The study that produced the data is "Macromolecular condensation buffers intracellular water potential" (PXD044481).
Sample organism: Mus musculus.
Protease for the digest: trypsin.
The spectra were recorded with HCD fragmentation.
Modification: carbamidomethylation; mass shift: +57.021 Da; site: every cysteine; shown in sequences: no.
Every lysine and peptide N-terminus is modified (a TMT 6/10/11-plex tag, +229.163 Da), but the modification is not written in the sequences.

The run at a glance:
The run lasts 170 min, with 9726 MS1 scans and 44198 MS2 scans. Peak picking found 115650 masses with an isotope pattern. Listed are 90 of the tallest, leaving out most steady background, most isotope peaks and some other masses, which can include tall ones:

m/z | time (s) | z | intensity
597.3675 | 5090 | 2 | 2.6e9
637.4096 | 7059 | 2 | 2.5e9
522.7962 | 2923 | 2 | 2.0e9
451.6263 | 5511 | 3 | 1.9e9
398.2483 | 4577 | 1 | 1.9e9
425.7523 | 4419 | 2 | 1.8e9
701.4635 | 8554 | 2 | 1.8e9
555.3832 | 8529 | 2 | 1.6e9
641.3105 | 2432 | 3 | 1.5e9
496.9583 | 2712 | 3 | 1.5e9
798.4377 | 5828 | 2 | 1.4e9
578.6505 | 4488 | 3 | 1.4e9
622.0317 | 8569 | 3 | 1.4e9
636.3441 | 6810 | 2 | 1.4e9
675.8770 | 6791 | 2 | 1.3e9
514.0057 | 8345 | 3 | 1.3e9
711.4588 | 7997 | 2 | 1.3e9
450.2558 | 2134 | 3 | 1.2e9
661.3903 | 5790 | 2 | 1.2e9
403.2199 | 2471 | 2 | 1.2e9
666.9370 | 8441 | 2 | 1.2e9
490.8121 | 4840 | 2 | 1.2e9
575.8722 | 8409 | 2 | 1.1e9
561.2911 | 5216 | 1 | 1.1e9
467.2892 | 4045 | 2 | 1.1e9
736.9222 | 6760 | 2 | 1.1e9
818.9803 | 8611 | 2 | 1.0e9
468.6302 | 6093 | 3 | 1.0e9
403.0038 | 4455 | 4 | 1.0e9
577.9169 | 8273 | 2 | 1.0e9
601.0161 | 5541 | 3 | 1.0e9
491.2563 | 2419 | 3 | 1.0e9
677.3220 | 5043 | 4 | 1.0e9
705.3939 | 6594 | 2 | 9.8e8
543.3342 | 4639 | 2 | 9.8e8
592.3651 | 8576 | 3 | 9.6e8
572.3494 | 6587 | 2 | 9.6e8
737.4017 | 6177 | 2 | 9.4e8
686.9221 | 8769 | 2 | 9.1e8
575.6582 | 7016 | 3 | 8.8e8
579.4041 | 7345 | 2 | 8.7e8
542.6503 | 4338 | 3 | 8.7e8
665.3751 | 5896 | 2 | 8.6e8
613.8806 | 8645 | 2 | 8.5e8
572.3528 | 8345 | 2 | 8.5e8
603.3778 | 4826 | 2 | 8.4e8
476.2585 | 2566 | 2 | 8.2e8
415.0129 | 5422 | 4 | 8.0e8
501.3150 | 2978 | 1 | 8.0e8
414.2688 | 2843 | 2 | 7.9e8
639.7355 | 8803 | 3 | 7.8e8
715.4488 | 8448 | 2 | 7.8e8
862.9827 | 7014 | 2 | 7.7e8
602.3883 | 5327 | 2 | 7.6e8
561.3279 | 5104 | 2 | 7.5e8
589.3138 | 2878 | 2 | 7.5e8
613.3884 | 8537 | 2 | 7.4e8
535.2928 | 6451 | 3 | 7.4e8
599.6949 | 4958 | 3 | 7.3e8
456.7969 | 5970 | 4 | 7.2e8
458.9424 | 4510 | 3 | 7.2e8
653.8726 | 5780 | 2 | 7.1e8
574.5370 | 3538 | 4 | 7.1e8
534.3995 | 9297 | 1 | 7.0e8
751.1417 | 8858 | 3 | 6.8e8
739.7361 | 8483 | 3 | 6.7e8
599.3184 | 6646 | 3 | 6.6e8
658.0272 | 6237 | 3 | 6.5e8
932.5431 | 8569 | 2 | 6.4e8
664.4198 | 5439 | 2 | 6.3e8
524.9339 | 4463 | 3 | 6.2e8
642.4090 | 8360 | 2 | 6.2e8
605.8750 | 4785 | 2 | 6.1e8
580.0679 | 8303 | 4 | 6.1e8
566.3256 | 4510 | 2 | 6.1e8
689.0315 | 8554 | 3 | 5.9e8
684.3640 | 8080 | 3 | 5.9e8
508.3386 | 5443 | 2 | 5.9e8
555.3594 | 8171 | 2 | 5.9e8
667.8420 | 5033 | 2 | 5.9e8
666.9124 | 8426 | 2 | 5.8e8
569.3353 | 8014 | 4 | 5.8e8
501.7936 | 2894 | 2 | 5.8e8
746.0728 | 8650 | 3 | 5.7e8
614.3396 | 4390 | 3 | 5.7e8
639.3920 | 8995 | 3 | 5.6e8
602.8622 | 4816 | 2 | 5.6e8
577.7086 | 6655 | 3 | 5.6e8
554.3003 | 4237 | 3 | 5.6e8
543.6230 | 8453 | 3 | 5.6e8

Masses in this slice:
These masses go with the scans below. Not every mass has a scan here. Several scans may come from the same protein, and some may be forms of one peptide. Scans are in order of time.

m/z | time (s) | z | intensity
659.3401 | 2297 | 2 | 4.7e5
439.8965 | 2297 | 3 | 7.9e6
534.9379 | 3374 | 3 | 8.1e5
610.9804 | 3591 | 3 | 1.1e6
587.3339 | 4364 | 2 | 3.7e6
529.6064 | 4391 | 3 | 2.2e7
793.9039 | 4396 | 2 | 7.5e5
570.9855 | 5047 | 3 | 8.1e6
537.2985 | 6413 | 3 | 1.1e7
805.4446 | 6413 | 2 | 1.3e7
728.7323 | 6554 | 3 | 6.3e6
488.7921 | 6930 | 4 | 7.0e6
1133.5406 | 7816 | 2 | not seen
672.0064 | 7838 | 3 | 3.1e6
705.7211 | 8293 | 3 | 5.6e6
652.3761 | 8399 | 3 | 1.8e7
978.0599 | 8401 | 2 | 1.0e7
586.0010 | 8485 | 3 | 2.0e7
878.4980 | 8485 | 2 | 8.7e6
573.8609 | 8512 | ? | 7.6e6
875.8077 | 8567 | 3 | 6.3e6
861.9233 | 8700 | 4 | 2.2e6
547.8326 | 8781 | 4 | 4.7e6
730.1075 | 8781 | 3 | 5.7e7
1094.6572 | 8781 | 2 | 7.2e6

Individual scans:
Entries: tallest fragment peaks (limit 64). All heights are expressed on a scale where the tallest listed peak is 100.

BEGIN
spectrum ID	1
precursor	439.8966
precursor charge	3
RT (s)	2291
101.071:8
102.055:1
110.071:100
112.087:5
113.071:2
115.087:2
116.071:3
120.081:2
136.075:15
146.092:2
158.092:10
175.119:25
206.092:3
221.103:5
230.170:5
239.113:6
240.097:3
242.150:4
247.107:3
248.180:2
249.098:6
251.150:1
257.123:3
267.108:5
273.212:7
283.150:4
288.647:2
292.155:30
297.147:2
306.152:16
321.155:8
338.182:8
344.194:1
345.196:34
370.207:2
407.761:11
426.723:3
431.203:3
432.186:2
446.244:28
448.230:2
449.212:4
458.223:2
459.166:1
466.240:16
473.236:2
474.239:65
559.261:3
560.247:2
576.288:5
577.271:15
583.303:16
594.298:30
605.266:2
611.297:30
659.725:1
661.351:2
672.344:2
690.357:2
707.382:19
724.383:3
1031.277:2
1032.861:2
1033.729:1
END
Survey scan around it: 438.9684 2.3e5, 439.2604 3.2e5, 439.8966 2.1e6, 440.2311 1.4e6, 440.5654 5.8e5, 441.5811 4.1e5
Annotation:
- 175.119: y1
- 338.182: y2
- 466.240: y3
- 594.298: y4
- 707.382: y5
- 345.196: b1
- 474.239: b2
- 611.297: b3
- 306.152: b3²⁺
- 724.383: b4
- 426.723: b5²⁺
- 158.092: y1-NH3
- 321.155: y2-NH3
- 448.230: y3-H2O
- 449.212: y3-NH3
- 576.288: y4-H2O
- 577.271: y4-NH3
- 690.357: y5-NH3
- 297.147: b3-H2O²⁺
- 446.244: a2
- 583.303: a3
- 239.113: int. EH-CO
- 242.150: int. LQ
- 249.098: int. EH-H2O
- 251.150: int. HL
- 257.123: int. QQ
- 267.108: int. EH
- 370.207: int. LQQ
- 101.071: imm. Q
- 102.055: imm. E
- 110.071: imm. H
- 112.087: imm. R-NH3
- 136.075: imm. Y
- 230.170: tag ion
Assignment: DEHLQQYR (0.99)
Source protein: FK506-binding protein 15 (Fkbp15, Q6P9Q6)

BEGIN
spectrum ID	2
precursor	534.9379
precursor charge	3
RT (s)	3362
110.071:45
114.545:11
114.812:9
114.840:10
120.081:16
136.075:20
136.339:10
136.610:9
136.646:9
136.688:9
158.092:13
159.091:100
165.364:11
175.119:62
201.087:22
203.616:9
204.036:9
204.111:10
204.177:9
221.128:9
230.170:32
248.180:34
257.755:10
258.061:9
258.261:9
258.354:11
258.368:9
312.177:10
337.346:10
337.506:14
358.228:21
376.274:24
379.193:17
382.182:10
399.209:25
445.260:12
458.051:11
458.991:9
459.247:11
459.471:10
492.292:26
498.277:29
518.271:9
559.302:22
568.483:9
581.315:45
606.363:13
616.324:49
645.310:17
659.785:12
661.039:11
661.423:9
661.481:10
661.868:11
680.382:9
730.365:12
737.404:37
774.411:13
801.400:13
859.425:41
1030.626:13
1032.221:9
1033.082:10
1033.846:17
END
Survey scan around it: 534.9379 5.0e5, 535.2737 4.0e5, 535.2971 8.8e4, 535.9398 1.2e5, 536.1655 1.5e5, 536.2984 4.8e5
Annotation:
- 175.119: y1
- 312.177: y2
- 399.209: y3
- 498.277: y4
- 645.310: y5
- 801.400: y7
- 358.228: b1
- 445.260: b2
- 559.302: b3
- 616.324: b4
- 859.425: b6
- 158.092: y1-NH3
- 382.182: y3-NH3
- 581.315: y5-CH4SO
- 680.382: y6-CH4SO
- 737.404: y7-CH4SO
- 110.071: imm. H
- 159.091: imm. W
- 230.170: tag ion
Assignment: QSNGWGVM[+15.9949]VSHR (0.99)
Source protein: Alpha-enolase (Eno1, P17182) (or a close relative)

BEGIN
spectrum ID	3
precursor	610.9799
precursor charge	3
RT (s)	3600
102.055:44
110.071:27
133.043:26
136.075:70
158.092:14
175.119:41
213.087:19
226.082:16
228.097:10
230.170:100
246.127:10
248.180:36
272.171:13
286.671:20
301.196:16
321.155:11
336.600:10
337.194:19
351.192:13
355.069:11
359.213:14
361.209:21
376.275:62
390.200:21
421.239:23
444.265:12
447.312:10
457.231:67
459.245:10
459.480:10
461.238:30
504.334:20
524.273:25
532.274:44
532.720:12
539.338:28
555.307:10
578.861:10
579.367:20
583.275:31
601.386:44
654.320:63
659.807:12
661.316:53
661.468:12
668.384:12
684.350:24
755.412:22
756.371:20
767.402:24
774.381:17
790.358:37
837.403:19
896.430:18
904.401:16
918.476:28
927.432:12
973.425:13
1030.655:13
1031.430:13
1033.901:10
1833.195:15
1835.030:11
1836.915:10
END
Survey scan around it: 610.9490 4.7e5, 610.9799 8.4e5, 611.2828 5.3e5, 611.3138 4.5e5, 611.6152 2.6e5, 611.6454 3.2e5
Annotation:
- 376.275: y1
- 539.338: y2
- 668.384: y3
- 755.412: y4
- 918.476: y5
- 359.213: b1
- 286.671: b3²⁺
- 351.192: b4²⁺
- 457.231: b6²⁺
- 555.307: b3-NH3
- 684.350: b4-NH3
- 896.430: b6-NH3
- 102.055: imm. E
- 136.075: imm. Y
- 230.170: tag ion
Assignment: EGREPDYSEYK (0.99)
Source protein: SURP and G-patch domain-containing protein 1 (Sugp1, Q8CH02)
Probable co-eluting peptide: CAAEENCLASSAYR [z=3] - y1 175.119, b2 461.238, b3 532.274, y6 654.320, b4 661.316, y7 767.402, b5 790.358, b6 904.401, y8 927.432

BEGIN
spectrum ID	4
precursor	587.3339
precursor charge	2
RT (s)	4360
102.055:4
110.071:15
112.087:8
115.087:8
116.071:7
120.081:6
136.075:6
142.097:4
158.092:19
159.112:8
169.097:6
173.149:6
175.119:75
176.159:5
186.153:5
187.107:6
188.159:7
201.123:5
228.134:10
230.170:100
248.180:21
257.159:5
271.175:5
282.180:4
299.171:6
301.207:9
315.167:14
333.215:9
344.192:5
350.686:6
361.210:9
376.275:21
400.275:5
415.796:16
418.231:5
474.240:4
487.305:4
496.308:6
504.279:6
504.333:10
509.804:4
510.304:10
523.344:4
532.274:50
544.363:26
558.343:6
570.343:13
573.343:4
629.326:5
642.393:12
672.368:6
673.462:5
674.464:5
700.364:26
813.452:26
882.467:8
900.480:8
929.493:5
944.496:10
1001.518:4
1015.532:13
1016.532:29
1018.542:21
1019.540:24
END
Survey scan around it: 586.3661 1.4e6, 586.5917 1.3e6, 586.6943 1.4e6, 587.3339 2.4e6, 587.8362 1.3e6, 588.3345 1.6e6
Annotation:
- 175.119: y1
- 642.393: y6
- 361.210: b1
- 418.231: b2
- 532.274: b3
- 629.326: b4
- 700.364: b5
- 813.452: b6
- 900.480: b7
- 158.092: y1-NH3
- 257.159: y2-NH3
- 344.192: y3-NH3
- 882.467: b7-H2O
- 333.215: a1
- 504.279: a3
- 672.368: a5
- 282.180: int. PAL
- 112.087: imm. R-NH3
- 230.170: tag ion
Assignment: MGNPALSVR (0.99)
Source protein: Trafficking protein particle complex subunit 9 (Trappc9, Q3U0M1)

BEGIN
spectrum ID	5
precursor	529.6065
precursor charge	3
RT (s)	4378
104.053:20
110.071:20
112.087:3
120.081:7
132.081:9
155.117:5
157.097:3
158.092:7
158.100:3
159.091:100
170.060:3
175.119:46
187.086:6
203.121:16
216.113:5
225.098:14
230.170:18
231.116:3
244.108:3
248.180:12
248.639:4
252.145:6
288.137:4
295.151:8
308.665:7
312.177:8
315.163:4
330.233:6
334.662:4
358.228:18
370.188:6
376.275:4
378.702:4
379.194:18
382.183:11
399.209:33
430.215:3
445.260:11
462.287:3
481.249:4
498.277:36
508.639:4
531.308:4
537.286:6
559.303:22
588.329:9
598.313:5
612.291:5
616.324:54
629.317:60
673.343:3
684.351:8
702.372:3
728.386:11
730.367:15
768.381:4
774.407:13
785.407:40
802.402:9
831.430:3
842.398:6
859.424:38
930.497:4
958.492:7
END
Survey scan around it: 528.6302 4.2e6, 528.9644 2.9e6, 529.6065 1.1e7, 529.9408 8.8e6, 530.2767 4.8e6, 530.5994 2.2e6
Compared with scan 2, this peptide measures about 15.99 Da lighter. Recurring here: scan 2's b2, b3, b4, b6, y1, y2, y3 and y4. Shifted by that mass: scan 2's y5 to 629.317, y7 to 785.407.
Annotation:
- 175.119: y1
- 312.177: y2
- 399.209: y3
- 498.277: y4
- 629.317: y5
- 315.163: y5²⁺
- 728.386: y6
- 785.407: y7
- 358.228: b1
- 445.260: b2
- 559.303: b3
- 616.324: b4
- 802.402: b5
- 859.424: b6
- 958.492: b7
- 158.092: y1-NH3
- 295.151: y2-NH3
- 382.183: y3-NH3
- 481.249: y4-NH3
- 612.291: y5-NH3
- 768.381: y7-NH3
- 598.313: b4-H2O
- 842.398: b6-NH3
- 330.233: a1
- 531.308: a3
- 588.329: a4
- 774.407: a5
- 831.430: a6
- 930.497: a7
- 157.097: int. GV
- 203.121: int. VM-CO
- 216.113: int. GW-CO
- 225.098: int. SH
- 231.116: int. VM
- 244.108: int. GW
- 288.137: int. GVM
- 104.053: imm. M
- 110.071: imm. H
- 112.087: imm. R-NH3
- 159.091: imm. W
- 230.170: tag ion
Assignment: QSNGWGVMVSHR (0.99)
Source protein: Alpha-enolase (Eno1, P17182) (or a close relative)

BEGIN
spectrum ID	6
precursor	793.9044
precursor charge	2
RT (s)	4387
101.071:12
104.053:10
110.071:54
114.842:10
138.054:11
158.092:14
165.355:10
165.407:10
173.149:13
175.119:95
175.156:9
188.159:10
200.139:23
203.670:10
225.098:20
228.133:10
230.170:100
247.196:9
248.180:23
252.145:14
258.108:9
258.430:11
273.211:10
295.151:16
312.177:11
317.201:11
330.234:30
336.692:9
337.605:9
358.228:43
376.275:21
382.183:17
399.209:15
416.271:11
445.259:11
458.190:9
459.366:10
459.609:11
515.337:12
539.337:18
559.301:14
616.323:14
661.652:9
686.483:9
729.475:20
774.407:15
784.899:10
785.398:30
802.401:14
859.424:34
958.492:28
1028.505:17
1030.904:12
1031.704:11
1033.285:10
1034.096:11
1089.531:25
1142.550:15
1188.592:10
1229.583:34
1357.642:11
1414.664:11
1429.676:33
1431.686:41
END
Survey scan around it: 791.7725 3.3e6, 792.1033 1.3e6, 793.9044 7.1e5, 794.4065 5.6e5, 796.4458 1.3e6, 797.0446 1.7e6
Same neutral mass as scan 5, in a different charge state and at about the same time. The peaks in common include that scan's b3, b4, b5, b6, b7, y1, y2 and y3.
Annotation:
- 175.119: y1
- 312.177: y2
- 399.209: y3
- 1028.505: y9
- 1142.550: y10
- 1229.583: y11
- 358.228: b1
- 445.259: b2
- 559.301: b3
- 616.323: b4
- 802.401: b5
- 859.424: b6
- 958.492: b7
- 1089.531: b8
- 1188.592: b9
- 158.092: y1-NH3
- 295.151: y2-NH3
- 382.183: y3-NH3
- 330.234: a1
- 774.407: a5
- 784.899: precursor-H2O²⁺
- 225.098: int. SH
- 101.071: imm. Q
- 104.053: imm. M
- 110.071: imm. H
- 230.170: tag ion
Assignment: QSNGWGVMVSHR (0.99)
Source protein: Alpha-enolase (Eno1, P17182) (or a close relative)

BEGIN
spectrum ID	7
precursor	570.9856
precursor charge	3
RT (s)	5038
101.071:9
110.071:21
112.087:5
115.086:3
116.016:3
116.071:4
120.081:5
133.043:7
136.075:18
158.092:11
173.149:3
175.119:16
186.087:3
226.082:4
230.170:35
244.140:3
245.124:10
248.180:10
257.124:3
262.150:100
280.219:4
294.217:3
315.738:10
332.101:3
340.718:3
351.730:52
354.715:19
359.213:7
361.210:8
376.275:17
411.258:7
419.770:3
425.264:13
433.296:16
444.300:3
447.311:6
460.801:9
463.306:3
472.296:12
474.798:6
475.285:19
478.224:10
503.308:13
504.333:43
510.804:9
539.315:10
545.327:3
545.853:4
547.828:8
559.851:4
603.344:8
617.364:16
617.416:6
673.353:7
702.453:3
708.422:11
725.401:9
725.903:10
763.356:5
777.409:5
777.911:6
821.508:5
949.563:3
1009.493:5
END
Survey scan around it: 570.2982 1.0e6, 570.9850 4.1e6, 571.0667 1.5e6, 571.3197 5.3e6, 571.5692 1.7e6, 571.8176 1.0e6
Annotation:
- 175.119: y1
- 262.150: y2
- 478.224: y4
- 763.356: y7
- 1009.493: y9
- 294.217: b1²⁺
- 702.453: b2
- 351.730: b2²⁺
- 425.264: b3²⁺
- 474.798: b4²⁺
- 503.308: b5²⁺
- 559.851: b6²⁺
- 617.364: b7²⁺
- 725.401: b9²⁺
- 158.092: y1-NH3
- 244.140: y2-H2O
- 245.124: y2-NH3
- 112.087: imm. R-NH3
- 120.081: imm. F
- 230.170: tag ion
- 725.903: b9²⁺ M+1
Assignment: KDFVGLDTDSR (0.99)
Source protein: Trafficking protein particle complex subunit 9 (Trappc9, Q3U0M1)

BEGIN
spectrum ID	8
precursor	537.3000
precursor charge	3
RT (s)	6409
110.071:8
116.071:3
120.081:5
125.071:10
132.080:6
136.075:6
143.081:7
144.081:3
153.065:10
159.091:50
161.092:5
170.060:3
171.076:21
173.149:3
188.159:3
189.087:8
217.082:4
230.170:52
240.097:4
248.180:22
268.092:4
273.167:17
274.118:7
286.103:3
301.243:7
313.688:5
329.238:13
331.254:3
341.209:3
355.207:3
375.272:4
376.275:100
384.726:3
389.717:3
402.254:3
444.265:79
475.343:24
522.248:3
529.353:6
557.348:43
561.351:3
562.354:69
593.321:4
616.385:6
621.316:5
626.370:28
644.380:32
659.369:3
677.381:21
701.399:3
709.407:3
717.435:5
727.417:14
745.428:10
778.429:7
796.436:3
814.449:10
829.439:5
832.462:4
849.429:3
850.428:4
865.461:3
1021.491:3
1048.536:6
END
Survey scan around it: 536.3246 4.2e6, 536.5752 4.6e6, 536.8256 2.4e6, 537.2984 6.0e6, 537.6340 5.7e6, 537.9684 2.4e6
Annotation:
- 376.275: y1
- 562.354: y2
- 677.381: y3
- 778.429: y4
- 389.717: y4²⁺
- 865.461: y5
- 329.238: b1
- 444.265: b2
- 557.348: b3
- 644.380: b4
- 745.428: b5
- 832.462: b6
- 1048.536: b8
- 273.167: y2-NH3²⁺
- 659.369: y3-H2O
- 626.370: b4-H2O
- 727.417: b5-H2O
- 814.449: b6-H2O
- 301.243: a1
- 529.353: a3
- 616.385: a4
- 717.435: a5
- 161.092: int. ST-CO
- 171.076: int. ST-H2O
- 189.087: int. ST
- 217.082: int. TD
- 159.091: imm. W
- 230.170: tag ion
Assignment: VDLSTSTDWK (0.99)
Source protein: ADP-ribose glycohydrolase MACROD1 (Macrod1, Q922B1)

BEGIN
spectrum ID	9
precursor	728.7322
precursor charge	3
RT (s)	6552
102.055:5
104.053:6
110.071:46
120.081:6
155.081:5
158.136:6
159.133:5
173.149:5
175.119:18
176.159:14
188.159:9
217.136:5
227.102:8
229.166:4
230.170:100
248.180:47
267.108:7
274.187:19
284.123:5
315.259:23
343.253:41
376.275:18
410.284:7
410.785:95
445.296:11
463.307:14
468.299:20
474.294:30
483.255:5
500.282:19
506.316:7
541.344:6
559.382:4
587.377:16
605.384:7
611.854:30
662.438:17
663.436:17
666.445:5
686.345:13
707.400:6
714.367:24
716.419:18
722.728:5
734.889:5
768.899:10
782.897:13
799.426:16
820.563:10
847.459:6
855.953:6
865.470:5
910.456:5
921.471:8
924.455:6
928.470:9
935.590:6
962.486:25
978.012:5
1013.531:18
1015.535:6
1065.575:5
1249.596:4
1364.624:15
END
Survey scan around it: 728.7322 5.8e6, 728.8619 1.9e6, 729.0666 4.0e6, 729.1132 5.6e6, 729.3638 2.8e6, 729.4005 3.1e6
Annotation:
- 376.275: y1
- 463.307: y2
- 820.563: y3
- 410.785: y3²⁺
- 935.590: y4
- 468.299: y4²⁺
- 611.854: y7²⁺
- 734.889: y9²⁺
- 855.953: y11²⁺
- 921.471: y12²⁺
- 343.253: b1
- 474.294: b2
- 587.377: b3
- 716.419: b4
- 847.459: b5
- 962.486: b6
- 1249.596: b9
- 1364.624: b10
- 445.296: y2-H2O
- 315.259: a1
- 559.382: a3
- 722.728: precursor-H2O³⁺
- 102.055: imm. E
- 104.053: imm. M
- 230.170: tag ion
Assignment: LMIEMDGTEN[+0.9840]KSK (0.99)
Source protein: Alpha-enolase (Eno1, P17182)

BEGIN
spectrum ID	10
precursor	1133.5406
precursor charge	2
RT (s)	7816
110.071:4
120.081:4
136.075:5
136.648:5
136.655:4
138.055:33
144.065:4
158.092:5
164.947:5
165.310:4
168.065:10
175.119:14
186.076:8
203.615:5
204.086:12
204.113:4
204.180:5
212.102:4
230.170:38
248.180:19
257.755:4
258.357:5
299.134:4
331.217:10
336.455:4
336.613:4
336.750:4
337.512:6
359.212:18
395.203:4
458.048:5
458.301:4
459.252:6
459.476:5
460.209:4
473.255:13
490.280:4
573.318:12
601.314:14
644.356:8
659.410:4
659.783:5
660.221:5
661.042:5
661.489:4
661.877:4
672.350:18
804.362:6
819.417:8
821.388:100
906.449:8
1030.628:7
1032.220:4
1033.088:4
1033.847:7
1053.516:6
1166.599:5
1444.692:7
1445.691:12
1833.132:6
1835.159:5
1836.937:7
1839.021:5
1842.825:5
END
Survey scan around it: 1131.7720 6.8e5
Annotation:
- 175.119: y1
- 395.203: y3
- 821.388: y7
- 359.212: b1
- 473.255: b2
- 601.314: b3
- 672.350: b4
- 819.417: b5
- 906.449: b6
- 1053.516: b7
- 1166.599: b8
- 1444.692: b10
- 158.092: y1-NH3
- 804.362: y7-NH3
- 331.217: a1
- 573.318: a3
- 644.356: a4
- 212.102: int. PN
- 299.134: int. PNS
- 120.081: imm. F
- 136.075: imm. Y
- 230.170: tag ion
- 1445.691: b10 M+1
Assignment: ENQAFSFLYDPNSQGYR with an M+1 precursor (0.99)
Source protein: SURP and G-patch domain-containing protein 1 (Sugp1, Q8CH02)

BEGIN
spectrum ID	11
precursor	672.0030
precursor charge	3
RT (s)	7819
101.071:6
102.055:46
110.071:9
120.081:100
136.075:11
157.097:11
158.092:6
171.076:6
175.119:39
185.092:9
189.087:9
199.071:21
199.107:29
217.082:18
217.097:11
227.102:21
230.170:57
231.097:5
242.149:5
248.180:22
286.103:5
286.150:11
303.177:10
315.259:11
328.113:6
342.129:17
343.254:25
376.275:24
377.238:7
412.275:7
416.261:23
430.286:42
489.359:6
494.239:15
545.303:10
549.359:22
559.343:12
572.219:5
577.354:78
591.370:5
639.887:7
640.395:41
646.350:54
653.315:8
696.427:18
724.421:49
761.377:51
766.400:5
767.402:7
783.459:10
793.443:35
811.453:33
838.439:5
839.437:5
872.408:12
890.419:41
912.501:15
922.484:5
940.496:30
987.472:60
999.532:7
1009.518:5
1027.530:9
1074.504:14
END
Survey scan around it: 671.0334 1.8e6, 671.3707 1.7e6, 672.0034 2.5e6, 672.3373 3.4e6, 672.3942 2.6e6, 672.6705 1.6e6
Annotation:
- 175.119: y1
- 303.177: y2
- 416.261: y3
- 545.303: y4
- 646.350: y5
- 761.377: y6
- 890.419: y7
- 987.472: y8
- 494.239: y8²⁺
- 1074.504: y9
- 343.254: b1
- 430.286: b2
- 577.354: b3
- 724.421: b4
- 811.453: b5
- 940.496: b6
- 1027.530: b7
- 158.092: y1-NH3
- 286.150: y2-NH3
- 872.408: y7-H2O
- 412.275: b2-H2O
- 559.343: b3-H2O
- 793.443: b5-H2O
- 922.484: b6-H2O
- 1009.518: b7-H2O
- 315.259: a1
- 549.359: a3
- 696.427: a4
- 783.459: a5
- 912.501: a6
- 999.532: a7
- 157.097: int. SP-CO
- 185.092: int. SP
- 189.087: int. SE-CO
- 199.071: int. SE-H2O
- 199.107: int. PE-CO
- 217.082: int. SE
- 227.102: int. PE
- 231.097: int. TE
- 242.149: int. LQ
- 342.129: int. PED
- 572.219: int. PEDTE
- 101.071: imm. Q
- 102.055: imm. E
- 120.081: imm. F
- 230.170: tag ion
Assignment: LSFFSESPEDTELQR (0.99)
Source protein: Rhotekin (Rtkn, Q8C6B2)

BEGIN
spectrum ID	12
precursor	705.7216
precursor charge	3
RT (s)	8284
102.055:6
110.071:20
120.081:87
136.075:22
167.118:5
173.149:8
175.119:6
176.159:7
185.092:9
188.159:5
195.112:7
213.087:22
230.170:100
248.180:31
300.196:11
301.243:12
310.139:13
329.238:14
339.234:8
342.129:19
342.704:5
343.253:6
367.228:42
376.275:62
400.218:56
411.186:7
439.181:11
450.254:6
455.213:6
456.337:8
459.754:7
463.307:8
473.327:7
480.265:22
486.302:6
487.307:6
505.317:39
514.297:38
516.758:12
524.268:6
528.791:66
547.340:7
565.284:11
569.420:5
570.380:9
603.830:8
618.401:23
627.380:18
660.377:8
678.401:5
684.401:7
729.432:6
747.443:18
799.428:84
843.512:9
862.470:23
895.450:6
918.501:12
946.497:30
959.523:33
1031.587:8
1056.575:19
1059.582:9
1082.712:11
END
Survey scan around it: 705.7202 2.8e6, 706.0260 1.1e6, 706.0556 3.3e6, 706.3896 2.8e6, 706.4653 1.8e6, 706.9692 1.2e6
Annotation:
- 376.275: y1
- 505.317: y2
- 618.401: y3
- 747.443: y4
- 862.470: y5
- 959.523: y6
- 480.265: y6²⁺
- 1056.575: y7
- 528.791: y7²⁺
- 367.228: b1
- 514.297: b2
- 627.380: b3
- 684.401: b4
- 342.704: b4²⁺
- 799.428: b5
- 400.218: b5²⁺
- 946.497: b6
- 1059.582: b7
- 487.307: y2-H2O
- 729.432: y4-H2O
- 339.234: a1
- 486.302: a2
- 918.501: a6
- 1031.587: a7
- 167.118: int. PP-CO
- 185.092: int. PD-CO
- 195.112: int. PP
- 213.087: int. PD
- 310.139: int. PPD
- 342.129: int. PDE
- 439.181: int. PPDE
- 455.213: int. PDEL
- 102.055: imm. E
- 110.071: imm. H
- 120.081: imm. F
- 230.170: tag ion
Assignment: HFIGDFLPPDELEK (0.99)
Source protein: SURP and G-patch domain-containing protein 1 (Sugp1, Q8CH02)

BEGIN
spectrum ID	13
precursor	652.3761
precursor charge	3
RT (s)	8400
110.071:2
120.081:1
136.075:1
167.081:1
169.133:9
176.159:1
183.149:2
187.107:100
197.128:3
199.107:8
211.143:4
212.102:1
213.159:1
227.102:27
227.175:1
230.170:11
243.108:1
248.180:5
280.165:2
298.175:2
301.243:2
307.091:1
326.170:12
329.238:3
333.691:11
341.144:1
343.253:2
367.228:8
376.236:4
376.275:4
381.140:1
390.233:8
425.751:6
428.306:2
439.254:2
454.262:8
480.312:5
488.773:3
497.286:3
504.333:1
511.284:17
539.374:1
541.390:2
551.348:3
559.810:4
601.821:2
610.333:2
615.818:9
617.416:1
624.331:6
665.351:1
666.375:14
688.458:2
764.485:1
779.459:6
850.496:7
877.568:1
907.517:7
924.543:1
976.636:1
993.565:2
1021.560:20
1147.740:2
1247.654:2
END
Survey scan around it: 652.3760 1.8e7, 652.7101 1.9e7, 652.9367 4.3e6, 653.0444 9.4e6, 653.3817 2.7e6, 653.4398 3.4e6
Annotation:
- 187.107: y2
- 367.228: b1
- 480.312: b2
- 551.348: b3
- 666.375: b4
- 333.691: b4²⁺
- 779.459: b5
- 390.233: b5²⁺
- 850.496: b6
- 425.751: b6²⁺
- 907.517: b7
- 454.262: b7²⁺
- 1021.560: b8
- 511.284: b8²⁺
- 559.810: b9²⁺
- 1247.654: b10
- 624.331: b10²⁺
- 615.818: b10-NH3²⁺
- 665.351: b11-NH3²⁺
- 993.565: a8
- 169.133: int. PV-CO
- 183.149: int. LP-CO
- 197.128: int. PV
- 199.107: int. PE-CO
- 211.143: int. LP
- 212.102: int. NP
- 213.159: int. VI
- 227.102: int. PE
- 227.175: int. IL
- 243.108: int. AGN
- 326.170: int. PEV
- 341.144: int. NPE
- 439.254: int. PEVI
- 110.071: imm. H
- 230.170: tag ion
Assignment: HIADLAGNPEVILPVPA (0.99)
Source protein: Alpha-enolase (Eno1, P17182)

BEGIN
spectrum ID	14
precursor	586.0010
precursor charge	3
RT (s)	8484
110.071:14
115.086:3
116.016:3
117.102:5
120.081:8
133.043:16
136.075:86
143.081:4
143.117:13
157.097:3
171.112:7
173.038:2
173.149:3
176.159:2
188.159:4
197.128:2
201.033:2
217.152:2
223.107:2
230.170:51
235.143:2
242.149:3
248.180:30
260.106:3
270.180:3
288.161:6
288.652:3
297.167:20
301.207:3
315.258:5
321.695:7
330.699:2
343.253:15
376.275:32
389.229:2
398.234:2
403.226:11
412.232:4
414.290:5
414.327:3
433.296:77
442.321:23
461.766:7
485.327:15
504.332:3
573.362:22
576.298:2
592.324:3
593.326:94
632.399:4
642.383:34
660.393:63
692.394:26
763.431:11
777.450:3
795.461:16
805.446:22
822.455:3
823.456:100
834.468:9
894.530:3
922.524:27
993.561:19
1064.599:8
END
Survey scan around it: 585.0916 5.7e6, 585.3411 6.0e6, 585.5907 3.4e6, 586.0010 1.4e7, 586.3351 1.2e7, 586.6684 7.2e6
Annotation:
- 376.275: y1
- 433.296: y2
- 217.152: y2²⁺
- 593.326: y3
- 297.167: y3²⁺
- 692.394: y4
- 763.431: y5
- 834.468: y6
- 592.324: y9²⁺
- 343.253: b1
- 442.321: b2
- 573.362: b3
- 660.393: b4
- 823.456: b5
- 922.524: b6
- 993.561: b7
- 1064.599: b8
- 576.298: y3-NH3
- 288.652: y3-NH3²⁺
- 642.383: b4-H2O
- 805.446: b5-H2O
- 315.258: a1
- 414.327: a2
- 632.399: a4
- 795.461: a5
- 894.530: a6
- 115.086: int. AA-CO
- 143.081: int. AA
- 143.117: int. VA-CO
- 171.112: int. VA
- 242.149: int. VAA
- 260.106: int. VC
- 133.043: imm. C(cam)
- 136.075: imm. Y
- 230.170: tag ion
Assignment: LVMSYVAAVCGK (0.99)
Source protein: Unconventional myosin-Ib (Myo1b, P46735) (or a close relative)

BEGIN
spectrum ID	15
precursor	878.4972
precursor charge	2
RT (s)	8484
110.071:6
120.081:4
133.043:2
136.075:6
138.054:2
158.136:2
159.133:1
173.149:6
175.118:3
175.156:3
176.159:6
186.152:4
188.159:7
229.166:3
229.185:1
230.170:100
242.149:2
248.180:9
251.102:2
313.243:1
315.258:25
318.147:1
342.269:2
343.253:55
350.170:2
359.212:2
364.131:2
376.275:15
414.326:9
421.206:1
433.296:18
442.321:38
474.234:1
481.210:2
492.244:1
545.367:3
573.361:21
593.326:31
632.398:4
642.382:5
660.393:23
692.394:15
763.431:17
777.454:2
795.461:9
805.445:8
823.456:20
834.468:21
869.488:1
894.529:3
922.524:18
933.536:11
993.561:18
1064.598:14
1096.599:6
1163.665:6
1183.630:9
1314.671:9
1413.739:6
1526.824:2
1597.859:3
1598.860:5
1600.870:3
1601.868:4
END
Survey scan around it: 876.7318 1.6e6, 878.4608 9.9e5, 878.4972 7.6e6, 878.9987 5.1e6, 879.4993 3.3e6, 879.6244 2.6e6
The same neutral mass as scan 14, in a different charge state and at about the same time. Shared peaks include scan 14's b7, b8, y1, y2, y3, y4, y5 and y6.
Annotation:
- 376.275: y1
- 433.296: y2
- 593.326: y3
- 692.394: y4
- 763.431: y5
- 834.468: y6
- 933.536: y7
- 1096.599: y8
- 1183.630: y9
- 1314.671: y10
- 1413.739: y11
- 343.253: b1
- 442.321: b2
- 573.361: b3
- 660.393: b4
- 823.456: b5
- 922.524: b6
- 993.561: b7
- 1064.598: b8
- 1163.665: b9
- 642.382: b4-H2O
- 805.445: b5-H2O
- 315.258: a1
- 414.326: a2
- 545.367: a3
- 632.398: a4
- 795.461: a5
- 894.529: a6
- 869.488: precursor-H2O²⁺
- 242.149: int. VAA
- 251.102: int. SY
- 318.147: int. VMS
- 350.170: int. SYV
- 421.206: int. SYVA
- 481.210: int. VMSY
- 133.043: imm. C(cam)
- 136.075: imm. Y
- 230.170: tag ion
Assignment: LVMSYVAAVCGK (0.99)
Source protein: Unconventional myosin-Ib (Myo1b, P46735) (or a close relative)

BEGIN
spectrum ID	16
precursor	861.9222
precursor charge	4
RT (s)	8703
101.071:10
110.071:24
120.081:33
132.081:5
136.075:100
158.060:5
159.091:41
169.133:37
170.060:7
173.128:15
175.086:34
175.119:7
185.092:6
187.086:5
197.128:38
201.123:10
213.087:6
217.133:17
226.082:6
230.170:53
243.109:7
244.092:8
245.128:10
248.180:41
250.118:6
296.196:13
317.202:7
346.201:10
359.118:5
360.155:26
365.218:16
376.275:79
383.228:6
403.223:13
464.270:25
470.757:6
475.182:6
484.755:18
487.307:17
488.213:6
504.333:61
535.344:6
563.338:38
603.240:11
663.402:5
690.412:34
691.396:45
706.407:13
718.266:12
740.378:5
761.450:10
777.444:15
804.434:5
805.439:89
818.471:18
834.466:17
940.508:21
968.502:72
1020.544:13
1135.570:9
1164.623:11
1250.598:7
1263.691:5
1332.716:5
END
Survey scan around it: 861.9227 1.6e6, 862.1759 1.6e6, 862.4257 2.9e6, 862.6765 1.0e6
Annotation:
- 376.275: y1
- 504.333: y2
- 706.407: y3
- 777.444: y4
- 834.466: y5
- 1020.544: y6
- 1135.570: y7
- 1250.598: y8
- 317.202: b1
- 464.270: b2
- 563.338: b3
- 691.396: b4
- 805.439: b5
- 968.502: b6
- 1164.623: b8
- 1263.691: b9
- 487.307: y2-NH3
- 1332.716: b10-H2O
- 535.344: a3
- 663.402: a4
- 940.508: a6
- 169.133: int. PV-CO
- 173.128: int. SI-CO
- 185.092: int. DP-CO
- 197.128: int. PV
- 201.123: int. SI
- 213.087: int. DP
- 217.133: int. PF-CO
- 243.109: int. QN
- 244.092: int. DQ
- 245.128: int. PF
- 296.196: int. PVV
- 359.118: int. DQD
- 360.155: int. DPF
- 383.228: int. PVVS
- 475.182: int. DPFD
- 488.213: int. PFDQ
- 603.240: int. PFDQD
- 718.266: int. PFDQDD
- 101.071: imm. Q
- 120.081: imm. F
- 136.075: imm. Y
- 159.091: imm. W
- 230.170: tag ion
Assignment: SFVQNYPVVSIEDPFDQDDWGAW[+15.9949]QK (0.50) or SFVQNYPVVSIEDPFDQDDW[+15.9949]GAWQK (0.20) or something unlisted (0.30)
Localization is not certain.
Source protein: Alpha-enolase (Eno1, P17182), if the peptide is right

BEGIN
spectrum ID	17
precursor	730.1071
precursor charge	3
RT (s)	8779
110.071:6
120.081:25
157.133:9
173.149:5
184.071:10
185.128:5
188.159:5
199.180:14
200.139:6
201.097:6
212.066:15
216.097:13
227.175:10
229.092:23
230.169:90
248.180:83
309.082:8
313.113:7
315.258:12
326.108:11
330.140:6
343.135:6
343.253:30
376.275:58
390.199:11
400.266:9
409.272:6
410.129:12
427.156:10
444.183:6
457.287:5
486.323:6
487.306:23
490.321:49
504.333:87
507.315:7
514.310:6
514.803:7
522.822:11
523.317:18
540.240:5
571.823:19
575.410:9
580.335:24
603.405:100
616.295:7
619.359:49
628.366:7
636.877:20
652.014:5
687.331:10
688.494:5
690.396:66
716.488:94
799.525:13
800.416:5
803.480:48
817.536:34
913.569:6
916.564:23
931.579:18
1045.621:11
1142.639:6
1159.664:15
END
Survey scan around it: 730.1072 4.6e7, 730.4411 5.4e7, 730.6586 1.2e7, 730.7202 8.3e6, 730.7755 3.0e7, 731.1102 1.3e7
Annotation:
- 376.275: y1
- 504.333: y2
- 619.359: y3
- 690.396: y4
- 803.480: y5
- 916.564: y6
- 343.253: b1
- 490.321: b2
- 603.405: b3
- 716.488: b4
- 817.536: b5
- 931.579: b6
- 1045.621: b7
- 1159.664: b8
- 486.323: y2-H2O
- 487.306: y2-NH3
- 799.525: b5-H2O
- 913.569: b6-H2O
- 1142.639: b8-NH3
- 315.258: a1
- 575.410: a3
- 688.494: a4
- 157.133: int. LA-CO
- 185.128: int. LA
- 199.180: int. LL-CO
- 201.097: int. NN-CO
- 216.097: int. TN
- 227.175: int. LL
- 229.092: int. NN
- 330.140: int. TNN
- 343.135: int. NNN
- 444.183: int. TNNN
- 120.081: imm. F
- 230.169: tag ion
Assignment: IFLLTNNNLLLADQK (0.99)
Source protein: Unconventional myosin-Ib (Myo1b, P46735)

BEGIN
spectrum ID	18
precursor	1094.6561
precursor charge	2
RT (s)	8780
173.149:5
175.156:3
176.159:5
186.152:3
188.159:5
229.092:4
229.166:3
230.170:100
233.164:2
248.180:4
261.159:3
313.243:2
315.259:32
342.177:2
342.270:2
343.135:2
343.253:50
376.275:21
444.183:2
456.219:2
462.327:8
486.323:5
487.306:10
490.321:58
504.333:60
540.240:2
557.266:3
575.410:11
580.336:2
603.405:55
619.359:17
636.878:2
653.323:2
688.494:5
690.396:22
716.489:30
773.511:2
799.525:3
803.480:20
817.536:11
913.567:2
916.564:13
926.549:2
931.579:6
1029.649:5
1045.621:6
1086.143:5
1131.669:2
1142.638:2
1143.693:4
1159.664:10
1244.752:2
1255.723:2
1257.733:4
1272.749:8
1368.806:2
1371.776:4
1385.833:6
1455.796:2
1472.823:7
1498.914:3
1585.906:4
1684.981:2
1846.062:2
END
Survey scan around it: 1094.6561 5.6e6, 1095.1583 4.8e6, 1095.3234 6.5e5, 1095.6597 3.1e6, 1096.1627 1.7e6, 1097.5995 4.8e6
The same neutral mass as scan 17, in a different charge state and at about the same time. Shared peaks include that scan's b7, b8, y1, y2, y3, y4, y5 and y6.
Annotation:
- 376.275: y1
- 504.333: y2
- 619.359: y3
- 690.396: y4
- 803.480: y5
- 916.564: y6
- 1029.649: y7
- 1143.693: y8
- 1257.733: y9
- 1371.776: y10
- 1472.823: y11
- 1585.906: y12
- 1846.062: y14
- 343.253: b1
- 490.321: b2
- 603.405: b3
- 716.489: b4
- 817.536: b5
- 931.579: b6
- 1045.621: b7
- 1159.664: b8
- 1272.749: b9
- 1385.833: b10
- 1498.914: b11
- 1684.981: b13
- 486.323: y2-H2O
- 487.306: y2-NH3
- 1455.796: y11-NH3
- 799.525: b5-H2O
- 913.567: b6-H2O
- 1142.638: b8-NH3
- 1255.723: b9-NH3
- 1368.806: b10-NH3
- 315.259: a1
- 462.327: a2
- 575.410: a3
- 688.494: a4
- 1131.669: a8
- 1244.752: a9
- 1086.143: precursor-NH3²⁺
- 229.092: int. NN
- 233.164: int. FL-CO
- 261.159: int. FL
- 342.177: int. NNL
- 343.135: int. NNN
- 444.183: int. TNNN
- 456.219: int. NNNL
- 230.170: tag ion
Assignment: IFLLTNNNLLLADQK (0.99)
Source protein: Unconventional myosin-Ib (Myo1b, P46735)

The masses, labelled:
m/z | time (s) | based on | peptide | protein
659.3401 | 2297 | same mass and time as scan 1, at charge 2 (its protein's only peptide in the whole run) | DEHLQQYR | Fkbp15 (rests on one peptide)
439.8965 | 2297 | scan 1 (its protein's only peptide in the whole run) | DEHLQQYR | Fkbp15 (rests on one peptide)
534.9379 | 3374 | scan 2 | QSNGWGVM[+15.9949]VSHR | Eno1 (or a close relative)
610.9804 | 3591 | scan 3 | EGREPDYSEYK | Sugp1
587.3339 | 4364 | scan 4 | MGNPALSVR | Trappc9
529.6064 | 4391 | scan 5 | QSNGWGVMVSHR | Eno1 (or a close relative)
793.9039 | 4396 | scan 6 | QSNGWGVMVSHR | Eno1 (or a close relative)
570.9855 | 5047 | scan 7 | KDFVGLDTDSR | Trappc9
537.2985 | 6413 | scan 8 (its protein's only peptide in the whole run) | VDLSTSTDWK | Macrod1 (rests on one peptide)
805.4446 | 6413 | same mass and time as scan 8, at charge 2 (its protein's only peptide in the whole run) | VDLSTSTDWK | Macrod1 (rests on one peptide)
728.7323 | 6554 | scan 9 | LMIEMDGTEN[+0.9840]KSK | Eno1
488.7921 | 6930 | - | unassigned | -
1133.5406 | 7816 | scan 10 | ENQAFSFLYDPNSQGYR with an M+1 precursor | Sugp1
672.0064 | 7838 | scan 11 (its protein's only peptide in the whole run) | LSFFSESPEDTELQR | Rtkn (rests on one peptide)
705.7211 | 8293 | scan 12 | HFIGDFLPPDELEK | Sugp1
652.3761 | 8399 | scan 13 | HIADLAGNPEVILPVPA | Eno1
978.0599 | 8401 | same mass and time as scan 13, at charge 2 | HIADLAGNPEVILPVPA | Eno1
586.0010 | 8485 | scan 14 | LVMSYVAAVCGK | Myo1b (or a close relative)
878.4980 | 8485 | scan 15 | LVMSYVAAVCGK | Myo1b (or a close relative)
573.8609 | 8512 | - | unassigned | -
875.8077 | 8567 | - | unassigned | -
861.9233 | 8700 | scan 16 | SFVQNYPVVSIEDPFDQDDWGAW[+15.9949]QK (uncertain) | Eno1, if the peptide is right
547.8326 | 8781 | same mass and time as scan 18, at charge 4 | IFLLTNNNLLLADQK | Myo1b
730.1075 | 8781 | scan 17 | IFLLTNNNLLLADQK | Myo1b
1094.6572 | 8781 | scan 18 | IFLLTNNNLLLADQK | Myo1b

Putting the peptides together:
- Scans 2, 5, 6, 9 and 13: 3 peptides of Alpha-enolase (Eno1, P17182). These scans cover residues 93-105, 133-149 and 361-372 of its 434 residues. 1 of the peptides could also come from a close relative. Scan 16 may belong here too.
- Scans 3, 10 and 12: 3 peptides of SURP and G-patch domain-containing protein 1 (Sugp1, Q8CH02). These scans cover residues 287-303, 521-534 and 544-554 of its 643 residues.
- Scans 4 and 7: 2 peptides of Trafficking protein particle complex subunit 9 (Trappc9, Q3U0M1). These scans cover residues 185-195 and 474-482 of its 1148 residues.
- Scans 14, 15, 17 and 18: 2 peptides of Unconventional myosin-Ib (Myo1b, P46735). These scans cover residues 120-131 and 978-992 of its 1107 residues. 1 of the peptides could also come from a close relative.